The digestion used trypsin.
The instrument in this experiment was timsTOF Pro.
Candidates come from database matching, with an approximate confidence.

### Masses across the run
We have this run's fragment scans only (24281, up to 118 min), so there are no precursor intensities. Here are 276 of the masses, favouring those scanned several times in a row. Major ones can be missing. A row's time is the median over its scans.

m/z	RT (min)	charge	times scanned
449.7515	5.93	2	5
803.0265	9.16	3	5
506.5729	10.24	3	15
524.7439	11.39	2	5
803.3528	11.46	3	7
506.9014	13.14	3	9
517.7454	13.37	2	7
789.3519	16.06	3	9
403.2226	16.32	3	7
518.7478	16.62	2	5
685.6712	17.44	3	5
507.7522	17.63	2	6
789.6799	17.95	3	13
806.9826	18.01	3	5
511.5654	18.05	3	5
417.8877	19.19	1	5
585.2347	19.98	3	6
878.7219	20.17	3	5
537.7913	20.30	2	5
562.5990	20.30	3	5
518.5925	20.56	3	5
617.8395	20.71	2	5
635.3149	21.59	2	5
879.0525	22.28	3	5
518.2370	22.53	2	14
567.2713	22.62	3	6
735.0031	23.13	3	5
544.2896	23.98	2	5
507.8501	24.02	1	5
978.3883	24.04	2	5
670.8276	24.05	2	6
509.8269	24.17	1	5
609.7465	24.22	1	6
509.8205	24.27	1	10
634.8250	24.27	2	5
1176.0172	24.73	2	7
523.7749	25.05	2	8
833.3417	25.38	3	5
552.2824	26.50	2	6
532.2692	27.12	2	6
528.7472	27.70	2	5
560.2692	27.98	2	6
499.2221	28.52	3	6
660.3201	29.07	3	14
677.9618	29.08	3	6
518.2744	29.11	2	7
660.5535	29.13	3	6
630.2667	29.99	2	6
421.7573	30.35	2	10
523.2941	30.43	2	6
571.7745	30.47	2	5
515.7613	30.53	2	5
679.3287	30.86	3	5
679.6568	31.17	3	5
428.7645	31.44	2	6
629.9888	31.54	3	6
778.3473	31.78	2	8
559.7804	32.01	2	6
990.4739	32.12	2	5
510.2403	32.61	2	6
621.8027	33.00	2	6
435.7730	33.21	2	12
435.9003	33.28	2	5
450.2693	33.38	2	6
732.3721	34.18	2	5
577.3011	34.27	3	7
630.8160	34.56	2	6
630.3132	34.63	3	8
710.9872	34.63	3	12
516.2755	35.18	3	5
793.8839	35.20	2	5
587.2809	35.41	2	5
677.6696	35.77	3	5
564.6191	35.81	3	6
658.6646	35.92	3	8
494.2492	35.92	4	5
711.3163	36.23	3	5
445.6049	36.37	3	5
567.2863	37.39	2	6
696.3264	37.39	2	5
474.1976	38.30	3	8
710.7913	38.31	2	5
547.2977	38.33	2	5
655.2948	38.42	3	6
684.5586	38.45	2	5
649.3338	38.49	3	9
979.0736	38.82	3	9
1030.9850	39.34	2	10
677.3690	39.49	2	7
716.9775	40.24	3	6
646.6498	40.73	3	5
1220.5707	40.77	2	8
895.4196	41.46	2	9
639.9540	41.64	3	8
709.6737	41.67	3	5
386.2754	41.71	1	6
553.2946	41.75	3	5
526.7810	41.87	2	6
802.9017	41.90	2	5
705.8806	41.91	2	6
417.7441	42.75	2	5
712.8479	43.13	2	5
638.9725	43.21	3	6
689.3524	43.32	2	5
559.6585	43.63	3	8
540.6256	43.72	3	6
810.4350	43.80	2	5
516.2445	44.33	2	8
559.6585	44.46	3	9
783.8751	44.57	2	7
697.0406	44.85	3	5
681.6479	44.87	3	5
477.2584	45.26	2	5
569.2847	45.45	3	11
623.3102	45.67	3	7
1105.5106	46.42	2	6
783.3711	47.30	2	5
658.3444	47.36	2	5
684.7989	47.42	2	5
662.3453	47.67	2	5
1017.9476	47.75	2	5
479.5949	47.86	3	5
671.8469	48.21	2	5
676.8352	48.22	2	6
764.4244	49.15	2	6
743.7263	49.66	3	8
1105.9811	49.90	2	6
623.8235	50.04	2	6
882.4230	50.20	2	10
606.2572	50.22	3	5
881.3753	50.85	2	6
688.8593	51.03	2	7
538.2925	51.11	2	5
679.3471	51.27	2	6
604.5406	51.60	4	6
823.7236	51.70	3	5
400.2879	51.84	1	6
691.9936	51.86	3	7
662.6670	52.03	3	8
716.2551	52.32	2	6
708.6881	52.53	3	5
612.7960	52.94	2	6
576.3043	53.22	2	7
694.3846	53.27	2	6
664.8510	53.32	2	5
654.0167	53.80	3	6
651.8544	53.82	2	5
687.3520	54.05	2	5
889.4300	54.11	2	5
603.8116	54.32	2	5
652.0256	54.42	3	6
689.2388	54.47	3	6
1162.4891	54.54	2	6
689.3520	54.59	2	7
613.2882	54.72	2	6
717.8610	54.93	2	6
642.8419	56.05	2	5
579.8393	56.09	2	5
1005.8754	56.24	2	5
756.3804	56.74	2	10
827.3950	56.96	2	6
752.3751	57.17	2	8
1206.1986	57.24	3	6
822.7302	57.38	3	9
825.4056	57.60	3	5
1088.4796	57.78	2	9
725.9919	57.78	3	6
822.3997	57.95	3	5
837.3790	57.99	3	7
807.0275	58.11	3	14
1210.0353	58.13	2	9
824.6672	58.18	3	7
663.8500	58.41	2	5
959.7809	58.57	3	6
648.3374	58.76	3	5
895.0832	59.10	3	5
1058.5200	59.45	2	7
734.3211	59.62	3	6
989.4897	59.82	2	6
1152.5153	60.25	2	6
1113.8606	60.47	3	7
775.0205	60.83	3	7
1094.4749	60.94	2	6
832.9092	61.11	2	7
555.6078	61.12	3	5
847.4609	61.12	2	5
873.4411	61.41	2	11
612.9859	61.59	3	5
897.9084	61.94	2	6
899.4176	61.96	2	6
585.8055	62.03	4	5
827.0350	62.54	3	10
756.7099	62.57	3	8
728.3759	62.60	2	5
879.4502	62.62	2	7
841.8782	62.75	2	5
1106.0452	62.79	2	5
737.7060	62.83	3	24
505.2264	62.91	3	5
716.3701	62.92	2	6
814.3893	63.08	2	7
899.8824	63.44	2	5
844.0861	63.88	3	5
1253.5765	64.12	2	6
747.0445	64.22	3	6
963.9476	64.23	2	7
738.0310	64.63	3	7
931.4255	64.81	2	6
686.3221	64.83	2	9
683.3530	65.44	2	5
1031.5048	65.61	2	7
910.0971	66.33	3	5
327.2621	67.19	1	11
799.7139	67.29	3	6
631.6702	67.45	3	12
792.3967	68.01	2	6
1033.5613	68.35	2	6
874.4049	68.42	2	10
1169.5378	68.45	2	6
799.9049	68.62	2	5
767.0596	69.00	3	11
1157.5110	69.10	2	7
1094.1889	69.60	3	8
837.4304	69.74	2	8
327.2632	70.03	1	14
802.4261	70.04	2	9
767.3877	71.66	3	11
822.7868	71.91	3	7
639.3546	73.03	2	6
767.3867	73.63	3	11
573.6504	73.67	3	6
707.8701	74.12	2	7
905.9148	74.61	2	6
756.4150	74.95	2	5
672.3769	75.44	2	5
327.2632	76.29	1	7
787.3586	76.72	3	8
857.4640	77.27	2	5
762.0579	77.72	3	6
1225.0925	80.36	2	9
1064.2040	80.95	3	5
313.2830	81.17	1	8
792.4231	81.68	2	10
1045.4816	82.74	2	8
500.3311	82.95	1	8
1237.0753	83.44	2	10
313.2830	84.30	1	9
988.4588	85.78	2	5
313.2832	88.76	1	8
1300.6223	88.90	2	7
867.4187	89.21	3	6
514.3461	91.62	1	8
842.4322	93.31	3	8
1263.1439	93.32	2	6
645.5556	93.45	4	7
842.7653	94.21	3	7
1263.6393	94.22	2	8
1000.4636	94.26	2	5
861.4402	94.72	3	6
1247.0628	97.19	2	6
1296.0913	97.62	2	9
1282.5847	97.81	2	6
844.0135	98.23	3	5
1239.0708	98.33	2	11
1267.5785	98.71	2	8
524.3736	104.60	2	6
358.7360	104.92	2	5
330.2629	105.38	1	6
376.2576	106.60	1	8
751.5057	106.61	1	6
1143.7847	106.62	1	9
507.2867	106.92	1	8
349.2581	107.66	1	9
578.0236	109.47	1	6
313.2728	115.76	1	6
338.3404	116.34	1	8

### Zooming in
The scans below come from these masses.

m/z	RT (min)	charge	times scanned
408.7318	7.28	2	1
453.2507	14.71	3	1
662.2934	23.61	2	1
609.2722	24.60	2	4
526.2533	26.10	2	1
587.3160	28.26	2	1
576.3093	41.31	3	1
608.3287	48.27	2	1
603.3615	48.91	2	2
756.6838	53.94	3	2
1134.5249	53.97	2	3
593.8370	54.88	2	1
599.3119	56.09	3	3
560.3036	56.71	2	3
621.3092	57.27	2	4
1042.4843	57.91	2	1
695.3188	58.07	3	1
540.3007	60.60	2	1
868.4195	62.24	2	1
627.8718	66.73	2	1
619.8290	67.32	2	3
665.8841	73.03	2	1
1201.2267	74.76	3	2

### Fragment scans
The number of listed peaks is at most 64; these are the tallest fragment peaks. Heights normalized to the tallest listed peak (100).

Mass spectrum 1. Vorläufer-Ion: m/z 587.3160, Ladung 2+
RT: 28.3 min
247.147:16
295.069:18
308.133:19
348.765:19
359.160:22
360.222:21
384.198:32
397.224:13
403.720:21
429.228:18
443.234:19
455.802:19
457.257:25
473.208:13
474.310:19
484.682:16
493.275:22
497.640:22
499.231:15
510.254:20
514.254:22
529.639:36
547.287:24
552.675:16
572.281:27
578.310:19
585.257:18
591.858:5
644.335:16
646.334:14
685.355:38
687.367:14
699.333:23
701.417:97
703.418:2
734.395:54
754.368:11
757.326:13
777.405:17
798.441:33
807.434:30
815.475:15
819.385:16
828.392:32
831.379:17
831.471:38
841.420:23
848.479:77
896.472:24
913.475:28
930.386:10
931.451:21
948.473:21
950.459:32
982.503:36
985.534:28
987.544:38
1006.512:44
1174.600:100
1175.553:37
Assignment: TSHFVIIDNK - 99%
Assigned peaks:
  308.133 b3-H2O+
  359.160 y3-NH3+
  360.222 int. FVI
  384.198 int. HFV
  473.208 b4+
  493.275 y8++
  514.254 b9++
  572.281 b5+
  578.310 precursor-H2O++
  685.355 b6+
  701.417 y6+
  798.441 b7+
  831.471 y7-NH3+
  848.479 y7+
  913.475 b8+
  985.534 y8+

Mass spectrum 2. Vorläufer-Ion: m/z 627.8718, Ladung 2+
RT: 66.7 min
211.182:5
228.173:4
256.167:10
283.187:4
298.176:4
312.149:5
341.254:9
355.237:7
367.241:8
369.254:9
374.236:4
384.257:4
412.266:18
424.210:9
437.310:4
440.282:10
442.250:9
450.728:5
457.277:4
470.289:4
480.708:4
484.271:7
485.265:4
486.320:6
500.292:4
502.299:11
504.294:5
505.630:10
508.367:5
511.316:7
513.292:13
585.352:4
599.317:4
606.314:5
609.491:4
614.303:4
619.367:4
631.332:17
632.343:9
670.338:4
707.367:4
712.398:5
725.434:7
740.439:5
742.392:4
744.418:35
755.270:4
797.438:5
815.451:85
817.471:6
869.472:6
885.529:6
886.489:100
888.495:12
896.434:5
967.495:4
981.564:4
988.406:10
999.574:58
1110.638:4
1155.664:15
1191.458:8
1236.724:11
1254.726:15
Assignment: VGVLAAIEQINK - 99%
Assigned peaks:
  228.173 a3+
  256.167 b3+
  374.236 y3+
  440.282 b5+
  484.271 int. IEQI
  485.265 y4-NH3+
  500.292 y9++
  502.299 y4+
  511.316 b6+
  614.303 y5-NH3+
  619.367 precursor-NH3++
  631.332 y5+
  744.418 y6+
  797.438 y7-H2O+
  815.451 y7+
  869.472 y8-NH3+
  886.489 y8+
  981.564 y9-H2O+
  999.574 y9+
  1155.664 y11+
  1254.726 precursor+

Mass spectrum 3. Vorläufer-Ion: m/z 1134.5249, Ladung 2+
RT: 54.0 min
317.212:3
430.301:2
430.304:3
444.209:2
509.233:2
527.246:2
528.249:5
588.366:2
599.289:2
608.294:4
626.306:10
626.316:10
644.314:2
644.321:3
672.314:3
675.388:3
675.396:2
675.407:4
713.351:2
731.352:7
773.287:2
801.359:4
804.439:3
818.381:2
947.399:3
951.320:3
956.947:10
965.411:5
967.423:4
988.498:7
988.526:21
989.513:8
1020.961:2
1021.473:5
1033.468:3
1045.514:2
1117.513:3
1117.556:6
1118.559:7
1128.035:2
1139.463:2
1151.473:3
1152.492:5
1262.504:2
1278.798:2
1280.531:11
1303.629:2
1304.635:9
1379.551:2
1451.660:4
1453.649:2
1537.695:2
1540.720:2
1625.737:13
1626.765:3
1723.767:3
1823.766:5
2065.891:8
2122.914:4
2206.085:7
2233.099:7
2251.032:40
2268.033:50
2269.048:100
Assignment: DLQSTVSSM(+15.99)GEEPSESGTLIGK - 99%
Assigned peaks:
  317.212 y3+
  430.301 y4+
  444.209 b4+
  527.246 b5-H2O+
  588.366 y6+
  626.316 b6-H2O+
  644.321 b6+
  675.407 y7+
  713.351 b7-H2O+
  731.352 b7+
  801.359 b8-NH3+
  804.439 y8+
  818.381 b8+
  947.399 b9-H2O+
  965.411 b9+
  988.526 y10+
  1117.556 y11+
  1118.559 y11+ isotope
  1151.473 b11+
  1262.504 b12-H2O+
  1280.531 b12+
  1303.629 y13+
  1537.695 y15+
  1723.767 y17+
  2268.033 precursor+
  2269.048 precursor+ isotope

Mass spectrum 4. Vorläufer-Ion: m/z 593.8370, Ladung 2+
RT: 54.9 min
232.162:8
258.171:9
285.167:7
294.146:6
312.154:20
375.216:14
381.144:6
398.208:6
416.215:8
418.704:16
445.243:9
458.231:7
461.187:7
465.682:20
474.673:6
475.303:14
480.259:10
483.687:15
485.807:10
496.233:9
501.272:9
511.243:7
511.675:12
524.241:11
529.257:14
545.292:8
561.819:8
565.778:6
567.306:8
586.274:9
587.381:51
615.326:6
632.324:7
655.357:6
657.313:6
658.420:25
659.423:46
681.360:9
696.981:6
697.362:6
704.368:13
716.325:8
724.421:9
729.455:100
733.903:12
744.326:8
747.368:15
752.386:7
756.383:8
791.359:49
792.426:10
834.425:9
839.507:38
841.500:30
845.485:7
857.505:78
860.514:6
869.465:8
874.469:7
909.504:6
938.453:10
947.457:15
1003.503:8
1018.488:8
Assignment: ESIQAALTVVR - 90%
Assigned peaks:
  312.154 b3-H2O+
  485.807 y9++
  511.243 b5-H2O+
  529.257 b5+
  587.381 y5+
  658.420 y6+
  729.455 y7+
  839.507 y8-H2O+
  857.505 y8+

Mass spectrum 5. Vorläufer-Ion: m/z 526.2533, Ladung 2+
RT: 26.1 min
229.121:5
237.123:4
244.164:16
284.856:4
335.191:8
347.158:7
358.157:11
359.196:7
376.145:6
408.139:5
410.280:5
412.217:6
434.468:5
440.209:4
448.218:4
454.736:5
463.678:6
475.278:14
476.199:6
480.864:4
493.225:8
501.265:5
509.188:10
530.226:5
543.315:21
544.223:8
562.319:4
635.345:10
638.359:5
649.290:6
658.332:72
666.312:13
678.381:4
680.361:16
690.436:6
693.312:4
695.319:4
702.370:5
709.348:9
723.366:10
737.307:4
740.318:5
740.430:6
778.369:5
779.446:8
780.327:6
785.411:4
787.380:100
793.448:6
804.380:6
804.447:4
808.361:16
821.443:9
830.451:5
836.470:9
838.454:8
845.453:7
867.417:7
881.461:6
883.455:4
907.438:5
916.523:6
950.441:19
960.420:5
Assignment: TYEDLADPK - 99%
Assigned peaks:
  237.123 a2+
  244.164 y2+
  359.196 y3+
  376.145 b3-H2O+
  408.139 int. YED
  412.217 y4-H2O+
  509.188 b4+
  543.315 y5+
  658.332 y6+
  693.312 b6+
  787.380 y7+
  950.441 y8+

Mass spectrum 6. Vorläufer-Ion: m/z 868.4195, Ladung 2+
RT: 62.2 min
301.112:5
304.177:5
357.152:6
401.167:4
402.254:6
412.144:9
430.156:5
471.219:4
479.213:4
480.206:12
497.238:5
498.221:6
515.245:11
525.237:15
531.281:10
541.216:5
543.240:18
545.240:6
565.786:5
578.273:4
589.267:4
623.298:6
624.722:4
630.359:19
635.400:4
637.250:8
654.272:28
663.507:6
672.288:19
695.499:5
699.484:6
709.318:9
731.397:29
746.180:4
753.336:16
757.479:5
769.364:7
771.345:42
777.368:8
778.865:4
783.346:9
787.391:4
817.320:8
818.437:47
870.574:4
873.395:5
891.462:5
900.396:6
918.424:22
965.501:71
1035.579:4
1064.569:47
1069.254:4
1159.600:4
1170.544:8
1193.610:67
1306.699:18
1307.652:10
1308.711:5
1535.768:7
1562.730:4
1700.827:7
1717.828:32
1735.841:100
Assignment: EGDQIEVFSTVEVQR - 99%
Assigned peaks:
  301.112 int. GDQ
  412.144 b4-H2O+
  430.156 b4+
  515.245 a5+
  525.237 b5-H2O+
  531.281 y4+
  543.240 b5+
  630.359 y5+
  654.272 b6-H2O+
  672.288 b6+
  731.397 y6+
  753.336 b7-H2O+
  771.345 b7+
  818.437 y7+
  900.396 b8-H2O+
  918.424 b8+
  965.501 y8+
  1064.569 y9+
  1193.610 y10+
  1306.699 y11+
  1735.841 precursor+

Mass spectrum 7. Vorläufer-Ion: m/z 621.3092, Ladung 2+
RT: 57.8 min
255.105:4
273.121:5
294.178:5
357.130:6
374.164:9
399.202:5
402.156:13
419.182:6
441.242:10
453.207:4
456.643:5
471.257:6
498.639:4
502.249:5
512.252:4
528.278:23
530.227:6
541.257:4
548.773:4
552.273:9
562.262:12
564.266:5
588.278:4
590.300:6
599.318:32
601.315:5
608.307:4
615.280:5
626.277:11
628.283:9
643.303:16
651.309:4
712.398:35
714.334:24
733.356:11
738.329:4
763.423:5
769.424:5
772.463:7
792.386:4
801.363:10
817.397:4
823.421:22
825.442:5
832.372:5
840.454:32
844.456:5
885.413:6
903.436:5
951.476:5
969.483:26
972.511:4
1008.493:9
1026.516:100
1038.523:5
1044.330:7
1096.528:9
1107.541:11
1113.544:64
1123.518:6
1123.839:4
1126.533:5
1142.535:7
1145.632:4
Assignment: (+57.02)-ASGEQLASFFK - 90%
Assigned peaks:
  255.105 b3-H2O+
  273.121 b3+
  294.178 y2+
  374.164 a4+
  402.156 b4+
  441.242 y3+
  453.207 int. ASFF
  528.278 y4+
  530.227 b5+
  548.773 y10-NH3++
  599.318 y5+
  626.277 b6-NH3+
  643.303 b6+
  712.398 y6+
  714.334 b7+
  801.363 b8+
  823.421 y7-NH3+
  840.454 y7+
  951.476 y8-H2O+
  969.483 y8+
  1008.493 y9-H2O+
  1026.516 y9+
  1096.528 y10-NH3+
  1113.544 y10+

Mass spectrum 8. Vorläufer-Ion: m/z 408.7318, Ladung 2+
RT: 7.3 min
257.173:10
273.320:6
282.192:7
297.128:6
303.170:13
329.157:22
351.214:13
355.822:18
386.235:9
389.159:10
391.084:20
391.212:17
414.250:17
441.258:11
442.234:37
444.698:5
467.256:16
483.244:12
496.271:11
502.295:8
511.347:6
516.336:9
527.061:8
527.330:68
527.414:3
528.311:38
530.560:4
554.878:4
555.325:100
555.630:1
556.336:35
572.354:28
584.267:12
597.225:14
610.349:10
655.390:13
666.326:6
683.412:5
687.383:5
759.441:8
Assignment: GRDLLKD - 75%
Assigned peaks:
  329.157 b3+
  442.234 b4+
  527.330 a5+
  555.325 b5+
  683.412 b6+
  759.441 y6+

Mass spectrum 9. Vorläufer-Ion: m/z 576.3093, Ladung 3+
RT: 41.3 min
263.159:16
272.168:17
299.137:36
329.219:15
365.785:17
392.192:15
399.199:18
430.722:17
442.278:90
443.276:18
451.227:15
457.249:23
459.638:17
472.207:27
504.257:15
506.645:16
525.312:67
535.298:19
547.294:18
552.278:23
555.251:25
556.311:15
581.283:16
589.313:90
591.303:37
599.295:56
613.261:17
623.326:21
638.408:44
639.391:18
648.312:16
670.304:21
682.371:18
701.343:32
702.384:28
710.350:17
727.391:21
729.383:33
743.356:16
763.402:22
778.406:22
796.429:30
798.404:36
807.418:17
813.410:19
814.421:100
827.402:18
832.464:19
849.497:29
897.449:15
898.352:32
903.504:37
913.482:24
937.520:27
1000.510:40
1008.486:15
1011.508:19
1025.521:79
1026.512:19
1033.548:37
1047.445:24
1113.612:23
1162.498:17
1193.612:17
Assignment: LKEELNSPNIM(+15.99)AVPR - 99%
Assigned peaks:
  272.168 y2+
  399.199 b7-NH3++
  442.278 y4+
  457.249 y8++
  504.257 b9-H2O++
  525.312 y5-CH4SO+
  589.313 y5+
  702.384 y6+
  727.391 b6+
  743.356 y13++
  796.429 b7-H2O+
  798.404 y14-H2O++
  807.418 y14++
  814.421 b7+
  913.482 y8+
  1000.510 y9+
  1008.486 b9-NH3+
  1025.521 b9+

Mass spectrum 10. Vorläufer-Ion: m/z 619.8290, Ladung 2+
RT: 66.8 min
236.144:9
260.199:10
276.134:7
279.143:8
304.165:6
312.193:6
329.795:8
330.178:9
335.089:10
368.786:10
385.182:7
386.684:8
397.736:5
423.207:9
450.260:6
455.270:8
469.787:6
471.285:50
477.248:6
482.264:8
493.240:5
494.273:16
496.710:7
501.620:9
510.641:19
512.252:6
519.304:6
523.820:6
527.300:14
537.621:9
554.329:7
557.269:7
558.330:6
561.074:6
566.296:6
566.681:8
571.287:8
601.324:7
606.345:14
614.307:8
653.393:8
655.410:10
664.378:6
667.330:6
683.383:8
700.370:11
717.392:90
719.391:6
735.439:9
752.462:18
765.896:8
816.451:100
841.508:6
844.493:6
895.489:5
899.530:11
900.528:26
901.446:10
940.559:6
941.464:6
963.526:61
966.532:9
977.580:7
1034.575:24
Assignment: GFAFVVM(+15.99)PNLK - 99%
Assigned peaks:
  260.199 y2+
  276.134 b3+
  423.207 b4+
  471.285 y4+
  482.264 y8++
  554.329 y5-CH4SO+
  653.393 y6-CH4SO+
  700.370 y6-NH3+
  717.392 y6+
  752.462 y7-CH4SO+
  816.451 y7+
  899.530 y8-CH4SO+
  963.526 y8+
  1034.575 y9+

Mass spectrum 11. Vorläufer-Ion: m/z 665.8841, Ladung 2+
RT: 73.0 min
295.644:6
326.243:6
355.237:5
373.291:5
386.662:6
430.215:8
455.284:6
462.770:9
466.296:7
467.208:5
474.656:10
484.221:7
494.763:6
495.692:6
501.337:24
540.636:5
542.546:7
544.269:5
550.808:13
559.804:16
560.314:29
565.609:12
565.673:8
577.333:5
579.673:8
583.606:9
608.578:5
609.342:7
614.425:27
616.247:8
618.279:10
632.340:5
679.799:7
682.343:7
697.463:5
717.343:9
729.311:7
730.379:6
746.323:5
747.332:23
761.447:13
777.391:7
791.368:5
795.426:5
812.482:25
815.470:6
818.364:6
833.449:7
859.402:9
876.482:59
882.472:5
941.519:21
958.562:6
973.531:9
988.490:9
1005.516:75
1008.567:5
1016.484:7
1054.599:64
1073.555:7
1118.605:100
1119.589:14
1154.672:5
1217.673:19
Assignment: LVLEDM(+15.99)IQLLK - 99%
Assigned peaks:
  326.243 b3+
  455.284 b4+
  501.337 y4+
  550.808 y9-H2O++
  559.804 y9++
  609.342 y10++
  614.425 y5+
  717.343 b6+
  761.447 y6+
  812.482 y7-CH4SO+
  876.482 y7+
  941.519 y8-CH4SO+
  988.490 y8-NH3+
  1005.516 y8+
  1118.605 y9+
  1217.673 y10+

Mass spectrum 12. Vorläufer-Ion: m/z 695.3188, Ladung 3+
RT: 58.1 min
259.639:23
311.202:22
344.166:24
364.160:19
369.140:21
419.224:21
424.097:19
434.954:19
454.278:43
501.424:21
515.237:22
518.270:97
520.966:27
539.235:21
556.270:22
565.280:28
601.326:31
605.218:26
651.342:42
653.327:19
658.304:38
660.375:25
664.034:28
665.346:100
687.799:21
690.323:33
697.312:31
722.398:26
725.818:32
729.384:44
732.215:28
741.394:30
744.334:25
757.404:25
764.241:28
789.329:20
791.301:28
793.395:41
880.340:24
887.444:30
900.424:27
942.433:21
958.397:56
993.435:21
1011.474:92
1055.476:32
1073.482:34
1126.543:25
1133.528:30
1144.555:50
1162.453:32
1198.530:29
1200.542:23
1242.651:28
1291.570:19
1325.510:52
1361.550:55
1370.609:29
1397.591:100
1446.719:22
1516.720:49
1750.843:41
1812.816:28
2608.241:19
Assignment: ASITNSIAEGEAM(+15.99)QFPVM(+15.99)R - 90%
Assigned peaks:
  259.639 y4++
  518.270 y4+
  556.270 b6-H2O+
  665.346 y5+
  793.395 y6+
  887.444 b9+
  1011.474 y8+
  1055.476 b11-H2O+
  1073.482 b11+
  1126.543 b12-H2O+
  1133.528 y10-CH4SO+
  1144.555 b12+
  1291.570 b13+
  1397.591 y12+
  1812.816 y16+

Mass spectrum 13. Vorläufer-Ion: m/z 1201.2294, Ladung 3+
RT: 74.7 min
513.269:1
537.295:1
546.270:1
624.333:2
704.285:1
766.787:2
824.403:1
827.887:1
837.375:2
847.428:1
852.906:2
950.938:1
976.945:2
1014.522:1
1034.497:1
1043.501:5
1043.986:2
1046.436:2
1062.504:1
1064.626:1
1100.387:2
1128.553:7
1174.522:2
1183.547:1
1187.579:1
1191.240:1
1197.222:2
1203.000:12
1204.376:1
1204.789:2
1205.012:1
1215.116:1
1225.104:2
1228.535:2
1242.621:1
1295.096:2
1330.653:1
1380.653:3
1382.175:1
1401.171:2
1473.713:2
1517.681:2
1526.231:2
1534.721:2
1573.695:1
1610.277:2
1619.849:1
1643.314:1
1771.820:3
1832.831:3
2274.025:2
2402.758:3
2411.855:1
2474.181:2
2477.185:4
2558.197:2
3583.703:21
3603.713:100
Assignment: GDFRNNVNEQPGSASVVQSVSTSLNGLGYSGIGYK - 60%
Assigned peaks:
  537.295 y5+
  624.333 y6+
  827.887 b16-H2O++
  1014.522 y10+
  1034.497 b20-H2O++
  1043.501 b20++
  1128.553 y11+
  1174.522 b10+
  1573.695 b15+
  1771.820 b17+
  2474.181 b24+

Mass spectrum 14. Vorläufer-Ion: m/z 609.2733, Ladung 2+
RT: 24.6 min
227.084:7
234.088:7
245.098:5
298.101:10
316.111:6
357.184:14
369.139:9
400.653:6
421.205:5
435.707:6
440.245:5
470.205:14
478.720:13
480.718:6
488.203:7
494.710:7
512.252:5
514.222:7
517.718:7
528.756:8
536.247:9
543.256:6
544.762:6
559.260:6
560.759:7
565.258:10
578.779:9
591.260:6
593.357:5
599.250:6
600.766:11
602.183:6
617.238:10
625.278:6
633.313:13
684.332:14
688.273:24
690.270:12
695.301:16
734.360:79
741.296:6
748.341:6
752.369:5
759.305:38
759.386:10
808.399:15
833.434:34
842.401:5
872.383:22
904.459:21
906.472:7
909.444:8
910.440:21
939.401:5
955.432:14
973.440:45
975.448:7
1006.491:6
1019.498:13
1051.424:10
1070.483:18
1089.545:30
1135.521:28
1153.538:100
Assignment: M(+15.99)PTIAAM(+15.99)C(+57.02)YK - 50%; or M(+15.99)PTLAAM(+15.99)C(+57.02)YK - 50%
The sequence fits with Ile and with Leu.
Assigned peaks for the leading candidate:
  227.084 b2-H2O+
  245.098 b2+
  470.205 y3+
  478.720 y8-NH3++
  512.252 b5-H2O+
  600.766 precursor-NH3++
  617.238 y4+
  684.332 b7-CH4SO+
  688.273 y5+
  748.341 b7+
  759.305 y6+
  808.399 y7-CH4SO+
  872.383 y7+
  909.444 y8-CH4SO+
  955.432 y8-H2O+
  973.440 y8+
  1006.491 y9-CH4SO+
  1070.483 y9+

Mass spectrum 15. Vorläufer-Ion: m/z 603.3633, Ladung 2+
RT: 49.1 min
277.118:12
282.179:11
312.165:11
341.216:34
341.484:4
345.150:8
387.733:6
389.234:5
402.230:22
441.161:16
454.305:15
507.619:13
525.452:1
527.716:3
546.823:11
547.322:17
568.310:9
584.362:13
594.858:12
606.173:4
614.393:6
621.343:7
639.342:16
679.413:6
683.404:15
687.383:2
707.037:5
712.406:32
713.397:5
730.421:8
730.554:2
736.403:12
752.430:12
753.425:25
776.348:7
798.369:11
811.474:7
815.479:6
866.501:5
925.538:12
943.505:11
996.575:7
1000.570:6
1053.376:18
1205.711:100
Assignment: LPALQTQLPPK - 99%
Assigned peaks:
  282.179 b3+
  341.216 y3+
  454.305 y4+
  546.823 y10++
  594.858 precursor-NH3++
  639.342 int. PALQTQ
  683.404 y6+
  752.430 b7+
  811.474 y7+

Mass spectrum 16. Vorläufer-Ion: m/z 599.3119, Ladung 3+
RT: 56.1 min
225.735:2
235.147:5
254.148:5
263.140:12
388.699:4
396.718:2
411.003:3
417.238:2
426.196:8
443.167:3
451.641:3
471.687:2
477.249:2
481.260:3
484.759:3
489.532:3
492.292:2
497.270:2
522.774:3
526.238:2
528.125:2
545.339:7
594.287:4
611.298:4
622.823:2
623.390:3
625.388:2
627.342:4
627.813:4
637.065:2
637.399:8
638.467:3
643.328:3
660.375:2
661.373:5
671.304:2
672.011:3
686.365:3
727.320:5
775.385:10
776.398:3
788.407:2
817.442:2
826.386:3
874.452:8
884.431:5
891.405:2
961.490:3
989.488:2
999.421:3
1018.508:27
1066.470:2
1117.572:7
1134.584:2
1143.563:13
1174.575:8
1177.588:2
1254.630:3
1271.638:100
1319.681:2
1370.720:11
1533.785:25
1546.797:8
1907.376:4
Assignment: YVYVPGVGSVDDIREK - 99%
Assigned peaks:
  235.147 a2+
  254.148 int. VPG
  263.140 b2+
  426.196 b3+
  481.260 y8++
  497.270 int. PGVGSV
  545.339 y4+
  627.813 y12-NH3++
  643.328 y5-NH3+
  660.375 y5+
  775.385 y6+
  874.452 y7+
  961.490 y8+
  1018.508 y9+
  1117.572 y10+
  1254.630 y12-NH3+
  1271.638 y12+
  1370.720 y13+
  1533.785 y14+

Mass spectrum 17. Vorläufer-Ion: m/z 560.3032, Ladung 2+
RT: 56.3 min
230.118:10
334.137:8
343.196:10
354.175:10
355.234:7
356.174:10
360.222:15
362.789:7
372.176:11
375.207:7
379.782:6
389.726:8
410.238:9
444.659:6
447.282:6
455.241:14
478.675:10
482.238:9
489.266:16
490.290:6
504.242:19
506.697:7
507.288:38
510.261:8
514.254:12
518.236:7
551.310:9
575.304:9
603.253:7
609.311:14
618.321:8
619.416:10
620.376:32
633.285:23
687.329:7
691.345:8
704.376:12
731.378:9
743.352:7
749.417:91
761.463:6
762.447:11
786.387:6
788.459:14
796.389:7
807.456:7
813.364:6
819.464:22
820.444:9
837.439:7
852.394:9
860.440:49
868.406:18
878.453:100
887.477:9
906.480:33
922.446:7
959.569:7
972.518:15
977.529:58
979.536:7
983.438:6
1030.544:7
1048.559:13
Assignment: AAVEELFNVK - 99%
Assigned peaks:
  343.196 y3-NH3+
  360.222 y3+
  372.176 int. EEL
  375.207 y6++
  489.266 y8++
  504.242 int. ELFN
  507.288 y4+
  620.376 y5+
  749.417 y6+
  860.440 y7-H2O+
  878.453 y7+
  977.529 y8+
  1030.544 y9-H2O+
  1048.559 y9+

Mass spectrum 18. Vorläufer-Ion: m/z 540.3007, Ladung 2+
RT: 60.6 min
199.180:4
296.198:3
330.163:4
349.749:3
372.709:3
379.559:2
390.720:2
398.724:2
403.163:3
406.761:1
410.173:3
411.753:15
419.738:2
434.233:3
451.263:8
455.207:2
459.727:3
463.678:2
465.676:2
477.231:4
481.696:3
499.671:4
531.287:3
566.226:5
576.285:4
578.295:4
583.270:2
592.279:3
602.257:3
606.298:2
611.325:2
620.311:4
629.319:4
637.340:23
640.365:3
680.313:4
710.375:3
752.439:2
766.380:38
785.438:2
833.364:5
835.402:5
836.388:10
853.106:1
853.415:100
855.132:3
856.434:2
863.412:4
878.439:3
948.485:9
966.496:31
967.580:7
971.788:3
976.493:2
Assignment: LLSEWYIR - 75%; or LLSEWYLR - 20%
The sequence fits with Ile and with Leu.
Assigned peaks for the leading candidate:
  199.180 a2+
  296.198 b3-H2O+
  330.163 int. LSE
  434.233 y3-NH3+
  451.263 y3+
  531.287 precursor-H2O++
  620.311 y4-NH3+
  629.319 b5+
  637.340 y4+
  766.380 y5+
  835.402 y6-H2O+
  836.388 y6-NH3+
  853.415 y6+
  948.485 y7-H2O+
  966.496 y7+

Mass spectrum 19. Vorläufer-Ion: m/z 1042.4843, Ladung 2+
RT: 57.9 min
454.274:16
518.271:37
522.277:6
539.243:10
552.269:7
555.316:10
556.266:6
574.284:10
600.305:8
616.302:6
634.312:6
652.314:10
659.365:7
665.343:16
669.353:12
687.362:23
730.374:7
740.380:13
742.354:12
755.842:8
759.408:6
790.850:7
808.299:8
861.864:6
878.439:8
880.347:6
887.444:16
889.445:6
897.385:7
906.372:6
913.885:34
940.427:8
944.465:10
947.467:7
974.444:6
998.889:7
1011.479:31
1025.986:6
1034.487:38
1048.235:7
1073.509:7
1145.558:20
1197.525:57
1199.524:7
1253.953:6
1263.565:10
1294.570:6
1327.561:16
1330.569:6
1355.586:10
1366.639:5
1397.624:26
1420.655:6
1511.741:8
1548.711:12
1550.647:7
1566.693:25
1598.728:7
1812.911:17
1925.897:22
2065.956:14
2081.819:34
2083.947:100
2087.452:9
The same neutral mass as scan 12, at another charge and at about the same time. Shared peaks include that scan's b9+, y4+, y5+ and y8+.
Assignment: ASITNSIAEGEAM(+15.99)QFPVM(+15.99)R - 99%
Assigned peaks:
  454.274 y4-CH4SO+
  518.271 y4+
  556.266 b6-H2O+
  574.284 b6+
  659.365 a7+
  665.343 y5+
  669.353 b7-H2O+
  687.362 b7+
  740.380 b8-H2O+
  755.842 y13++
  790.850 y14-NH3++
  887.444 b9+
  940.427 y7+
  944.465 b10+
  947.467 y8-CH4SO+
  1011.479 y8+
  1073.509 b11+
  1197.525 y10+
  1397.624 y12+
  1548.711 b15-H2O+
  1566.693 b15+
  1925.897 y17+

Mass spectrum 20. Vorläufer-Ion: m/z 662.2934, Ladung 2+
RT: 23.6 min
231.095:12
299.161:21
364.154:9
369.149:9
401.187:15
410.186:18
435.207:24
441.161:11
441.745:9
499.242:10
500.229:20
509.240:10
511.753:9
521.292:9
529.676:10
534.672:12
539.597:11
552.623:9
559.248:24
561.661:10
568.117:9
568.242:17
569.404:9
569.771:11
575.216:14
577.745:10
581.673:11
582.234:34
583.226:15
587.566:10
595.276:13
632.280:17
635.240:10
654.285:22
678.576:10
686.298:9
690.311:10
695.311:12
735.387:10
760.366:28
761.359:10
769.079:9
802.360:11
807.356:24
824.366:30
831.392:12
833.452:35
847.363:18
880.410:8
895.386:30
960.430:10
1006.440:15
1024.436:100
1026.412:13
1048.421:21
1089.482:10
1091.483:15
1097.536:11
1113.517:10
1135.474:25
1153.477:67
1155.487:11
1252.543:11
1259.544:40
Assignment: AVEEAELM(+15.99)AGC(+57.02)K - 99%
Assigned peaks:
  435.207 y4+
  500.229 b5+
  568.242 y10-H2O++
  582.234 y5+
  695.311 y6+
  824.366 y7+
  831.392 y8-CH4SO+
  895.386 y8+
  960.430 b9+
  1006.440 y9-H2O+
  1024.436 y9+
  1089.482 y10-CH4SO+
  1135.474 y10-H2O+
  1153.477 y10+
  1252.543 y11+

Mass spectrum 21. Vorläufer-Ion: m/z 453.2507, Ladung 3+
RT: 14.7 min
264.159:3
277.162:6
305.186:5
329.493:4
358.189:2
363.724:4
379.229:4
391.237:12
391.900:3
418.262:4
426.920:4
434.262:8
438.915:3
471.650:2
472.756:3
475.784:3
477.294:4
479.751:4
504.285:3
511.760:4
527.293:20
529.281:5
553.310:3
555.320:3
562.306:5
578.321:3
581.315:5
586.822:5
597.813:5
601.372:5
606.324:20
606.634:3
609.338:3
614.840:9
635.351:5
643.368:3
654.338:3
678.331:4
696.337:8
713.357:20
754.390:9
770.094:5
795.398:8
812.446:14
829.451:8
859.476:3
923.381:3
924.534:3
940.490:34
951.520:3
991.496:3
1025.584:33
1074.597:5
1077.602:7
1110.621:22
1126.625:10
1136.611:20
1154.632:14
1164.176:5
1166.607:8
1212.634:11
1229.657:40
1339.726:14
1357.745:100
Assignment: ADRRVDVQITGK - 99%
Assigned peaks:
  305.186 y3+
  418.262 y4+
  527.293 b9++
  581.315 b5-NH3+
  597.813 b11-NH3++
  606.324 b11++
  635.351 y11-NH3++
  696.337 b6-NH3+
  713.357 b6+
  795.398 b7-NH3+
  812.446 b7+
  859.476 y8+
  940.490 b8+
  1126.625 a10+
  1136.611 b10-H2O+
  1154.632 b10+
  1357.745 precursor+

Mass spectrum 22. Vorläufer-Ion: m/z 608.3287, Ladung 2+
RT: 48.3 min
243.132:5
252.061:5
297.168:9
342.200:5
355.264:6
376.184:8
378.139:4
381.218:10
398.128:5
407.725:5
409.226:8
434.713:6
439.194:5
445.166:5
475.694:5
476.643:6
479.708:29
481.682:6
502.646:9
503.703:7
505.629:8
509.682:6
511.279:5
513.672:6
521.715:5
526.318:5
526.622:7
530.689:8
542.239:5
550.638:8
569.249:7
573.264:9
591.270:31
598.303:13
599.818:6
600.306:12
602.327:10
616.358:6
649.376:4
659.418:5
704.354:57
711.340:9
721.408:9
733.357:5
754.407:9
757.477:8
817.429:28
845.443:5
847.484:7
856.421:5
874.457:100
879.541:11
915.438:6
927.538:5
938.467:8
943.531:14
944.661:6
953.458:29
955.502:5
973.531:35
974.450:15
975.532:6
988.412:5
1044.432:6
Assignment: EIVGLINTN(+0.98)GGK - 90%; or EIVGLIN(+0.98)TNGGK - 5%
Positional isomers that this scan does not fully resolve.
Assigned peaks for the leading candidate:
  243.132 b2+
  342.200 b3+
  376.184 y4+
  409.226 y8++
  573.264 y6-H2O+
  591.270 y6+
  599.818 precursor-NH3++
  704.354 y7+
  817.429 y8+
  874.457 y9+
  938.467 b9-NH3+
  955.502 b9+
  973.531 y10+

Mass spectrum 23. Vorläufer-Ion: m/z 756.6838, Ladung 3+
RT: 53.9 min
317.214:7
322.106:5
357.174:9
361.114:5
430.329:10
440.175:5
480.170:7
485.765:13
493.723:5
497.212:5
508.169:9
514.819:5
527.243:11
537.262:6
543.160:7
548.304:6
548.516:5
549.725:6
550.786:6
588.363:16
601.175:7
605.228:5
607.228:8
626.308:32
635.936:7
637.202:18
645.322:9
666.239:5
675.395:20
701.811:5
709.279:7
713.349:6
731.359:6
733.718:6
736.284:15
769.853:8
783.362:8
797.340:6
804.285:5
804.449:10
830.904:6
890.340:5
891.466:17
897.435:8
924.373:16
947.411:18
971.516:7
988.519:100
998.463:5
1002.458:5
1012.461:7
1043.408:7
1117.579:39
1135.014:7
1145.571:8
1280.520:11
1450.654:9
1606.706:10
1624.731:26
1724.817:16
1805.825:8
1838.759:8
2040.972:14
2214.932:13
Same neutral mass as scan 3, in a different charge state and at about the same time. The peaks in common include scan 3's b7+, b12+, y3+, y6+, y7+, y8+, y10+ and y11+.
Assignment: DLQSTVSSM(+15.99)GEEPSESGTLIGK - 99%
Assigned peaks:
  317.214 y3+
  322.106 int. SSM(+15.99)
  357.174 b3+
  485.765 y10-H2O++
  527.243 b5-H2O+
  550.786 y11-NH3++
  588.363 y6+
  626.308 b6-H2O+
  675.395 y7+
  713.349 b7-H2O+
  731.359 b7+
  804.449 y8+
  891.466 y9+
  947.411 b9-H2O+
  971.516 y10-NH3+
  988.519 y10+
  1117.579 y11+
  1280.520 b12+
  1450.654 y14+
  1606.706 y16-H2O+
  1624.731 y16+
  1838.759 b18+

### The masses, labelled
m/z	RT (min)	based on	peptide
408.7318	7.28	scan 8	GRDLLKD (uncertain)
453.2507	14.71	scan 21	ADRRVDVQITGK
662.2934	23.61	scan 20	AVEEAELM(+15.99)AGC(+57.02)K
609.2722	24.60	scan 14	M(+15.99)PTIAAM(+15.99)C(+57.02)YK (I or L uncertain)
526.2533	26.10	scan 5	TYEDLADPK
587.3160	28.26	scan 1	TSHFVIIDNK
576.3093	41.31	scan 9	LKEELNSPNIM(+15.99)AVPR
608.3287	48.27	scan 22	EIVGLINTN(+0.98)GGK (site uncertain)
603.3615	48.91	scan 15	LPALQTQLPPK
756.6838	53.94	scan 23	DLQSTVSSM(+15.99)GEEPSESGTLIGK
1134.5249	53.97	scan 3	DLQSTVSSM(+15.99)GEEPSESGTLIGK
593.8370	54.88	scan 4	ESIQAALTVVR
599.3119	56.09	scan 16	YVYVPGVGSVDDIREK
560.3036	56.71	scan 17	AAVEELFNVK
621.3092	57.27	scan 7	(+57.02)-ASGEQLASFFK
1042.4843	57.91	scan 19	ASITNSIAEGEAM(+15.99)QFPVM(+15.99)R
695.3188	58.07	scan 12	ASITNSIAEGEAM(+15.99)QFPVM(+15.99)R
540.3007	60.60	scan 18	LLSEWYIR (I or L uncertain)
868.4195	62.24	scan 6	EGDQIEVFSTVEVQR
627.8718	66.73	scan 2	VGVLAAIEQINK
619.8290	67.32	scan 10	GFAFVVM(+15.99)PNLK
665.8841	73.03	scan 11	LVLEDM(+15.99)IQLLK
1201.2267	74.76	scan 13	GDFRNNVNEQPGSASVVQSVSTSLNGLGYSGIGYK (uncertain)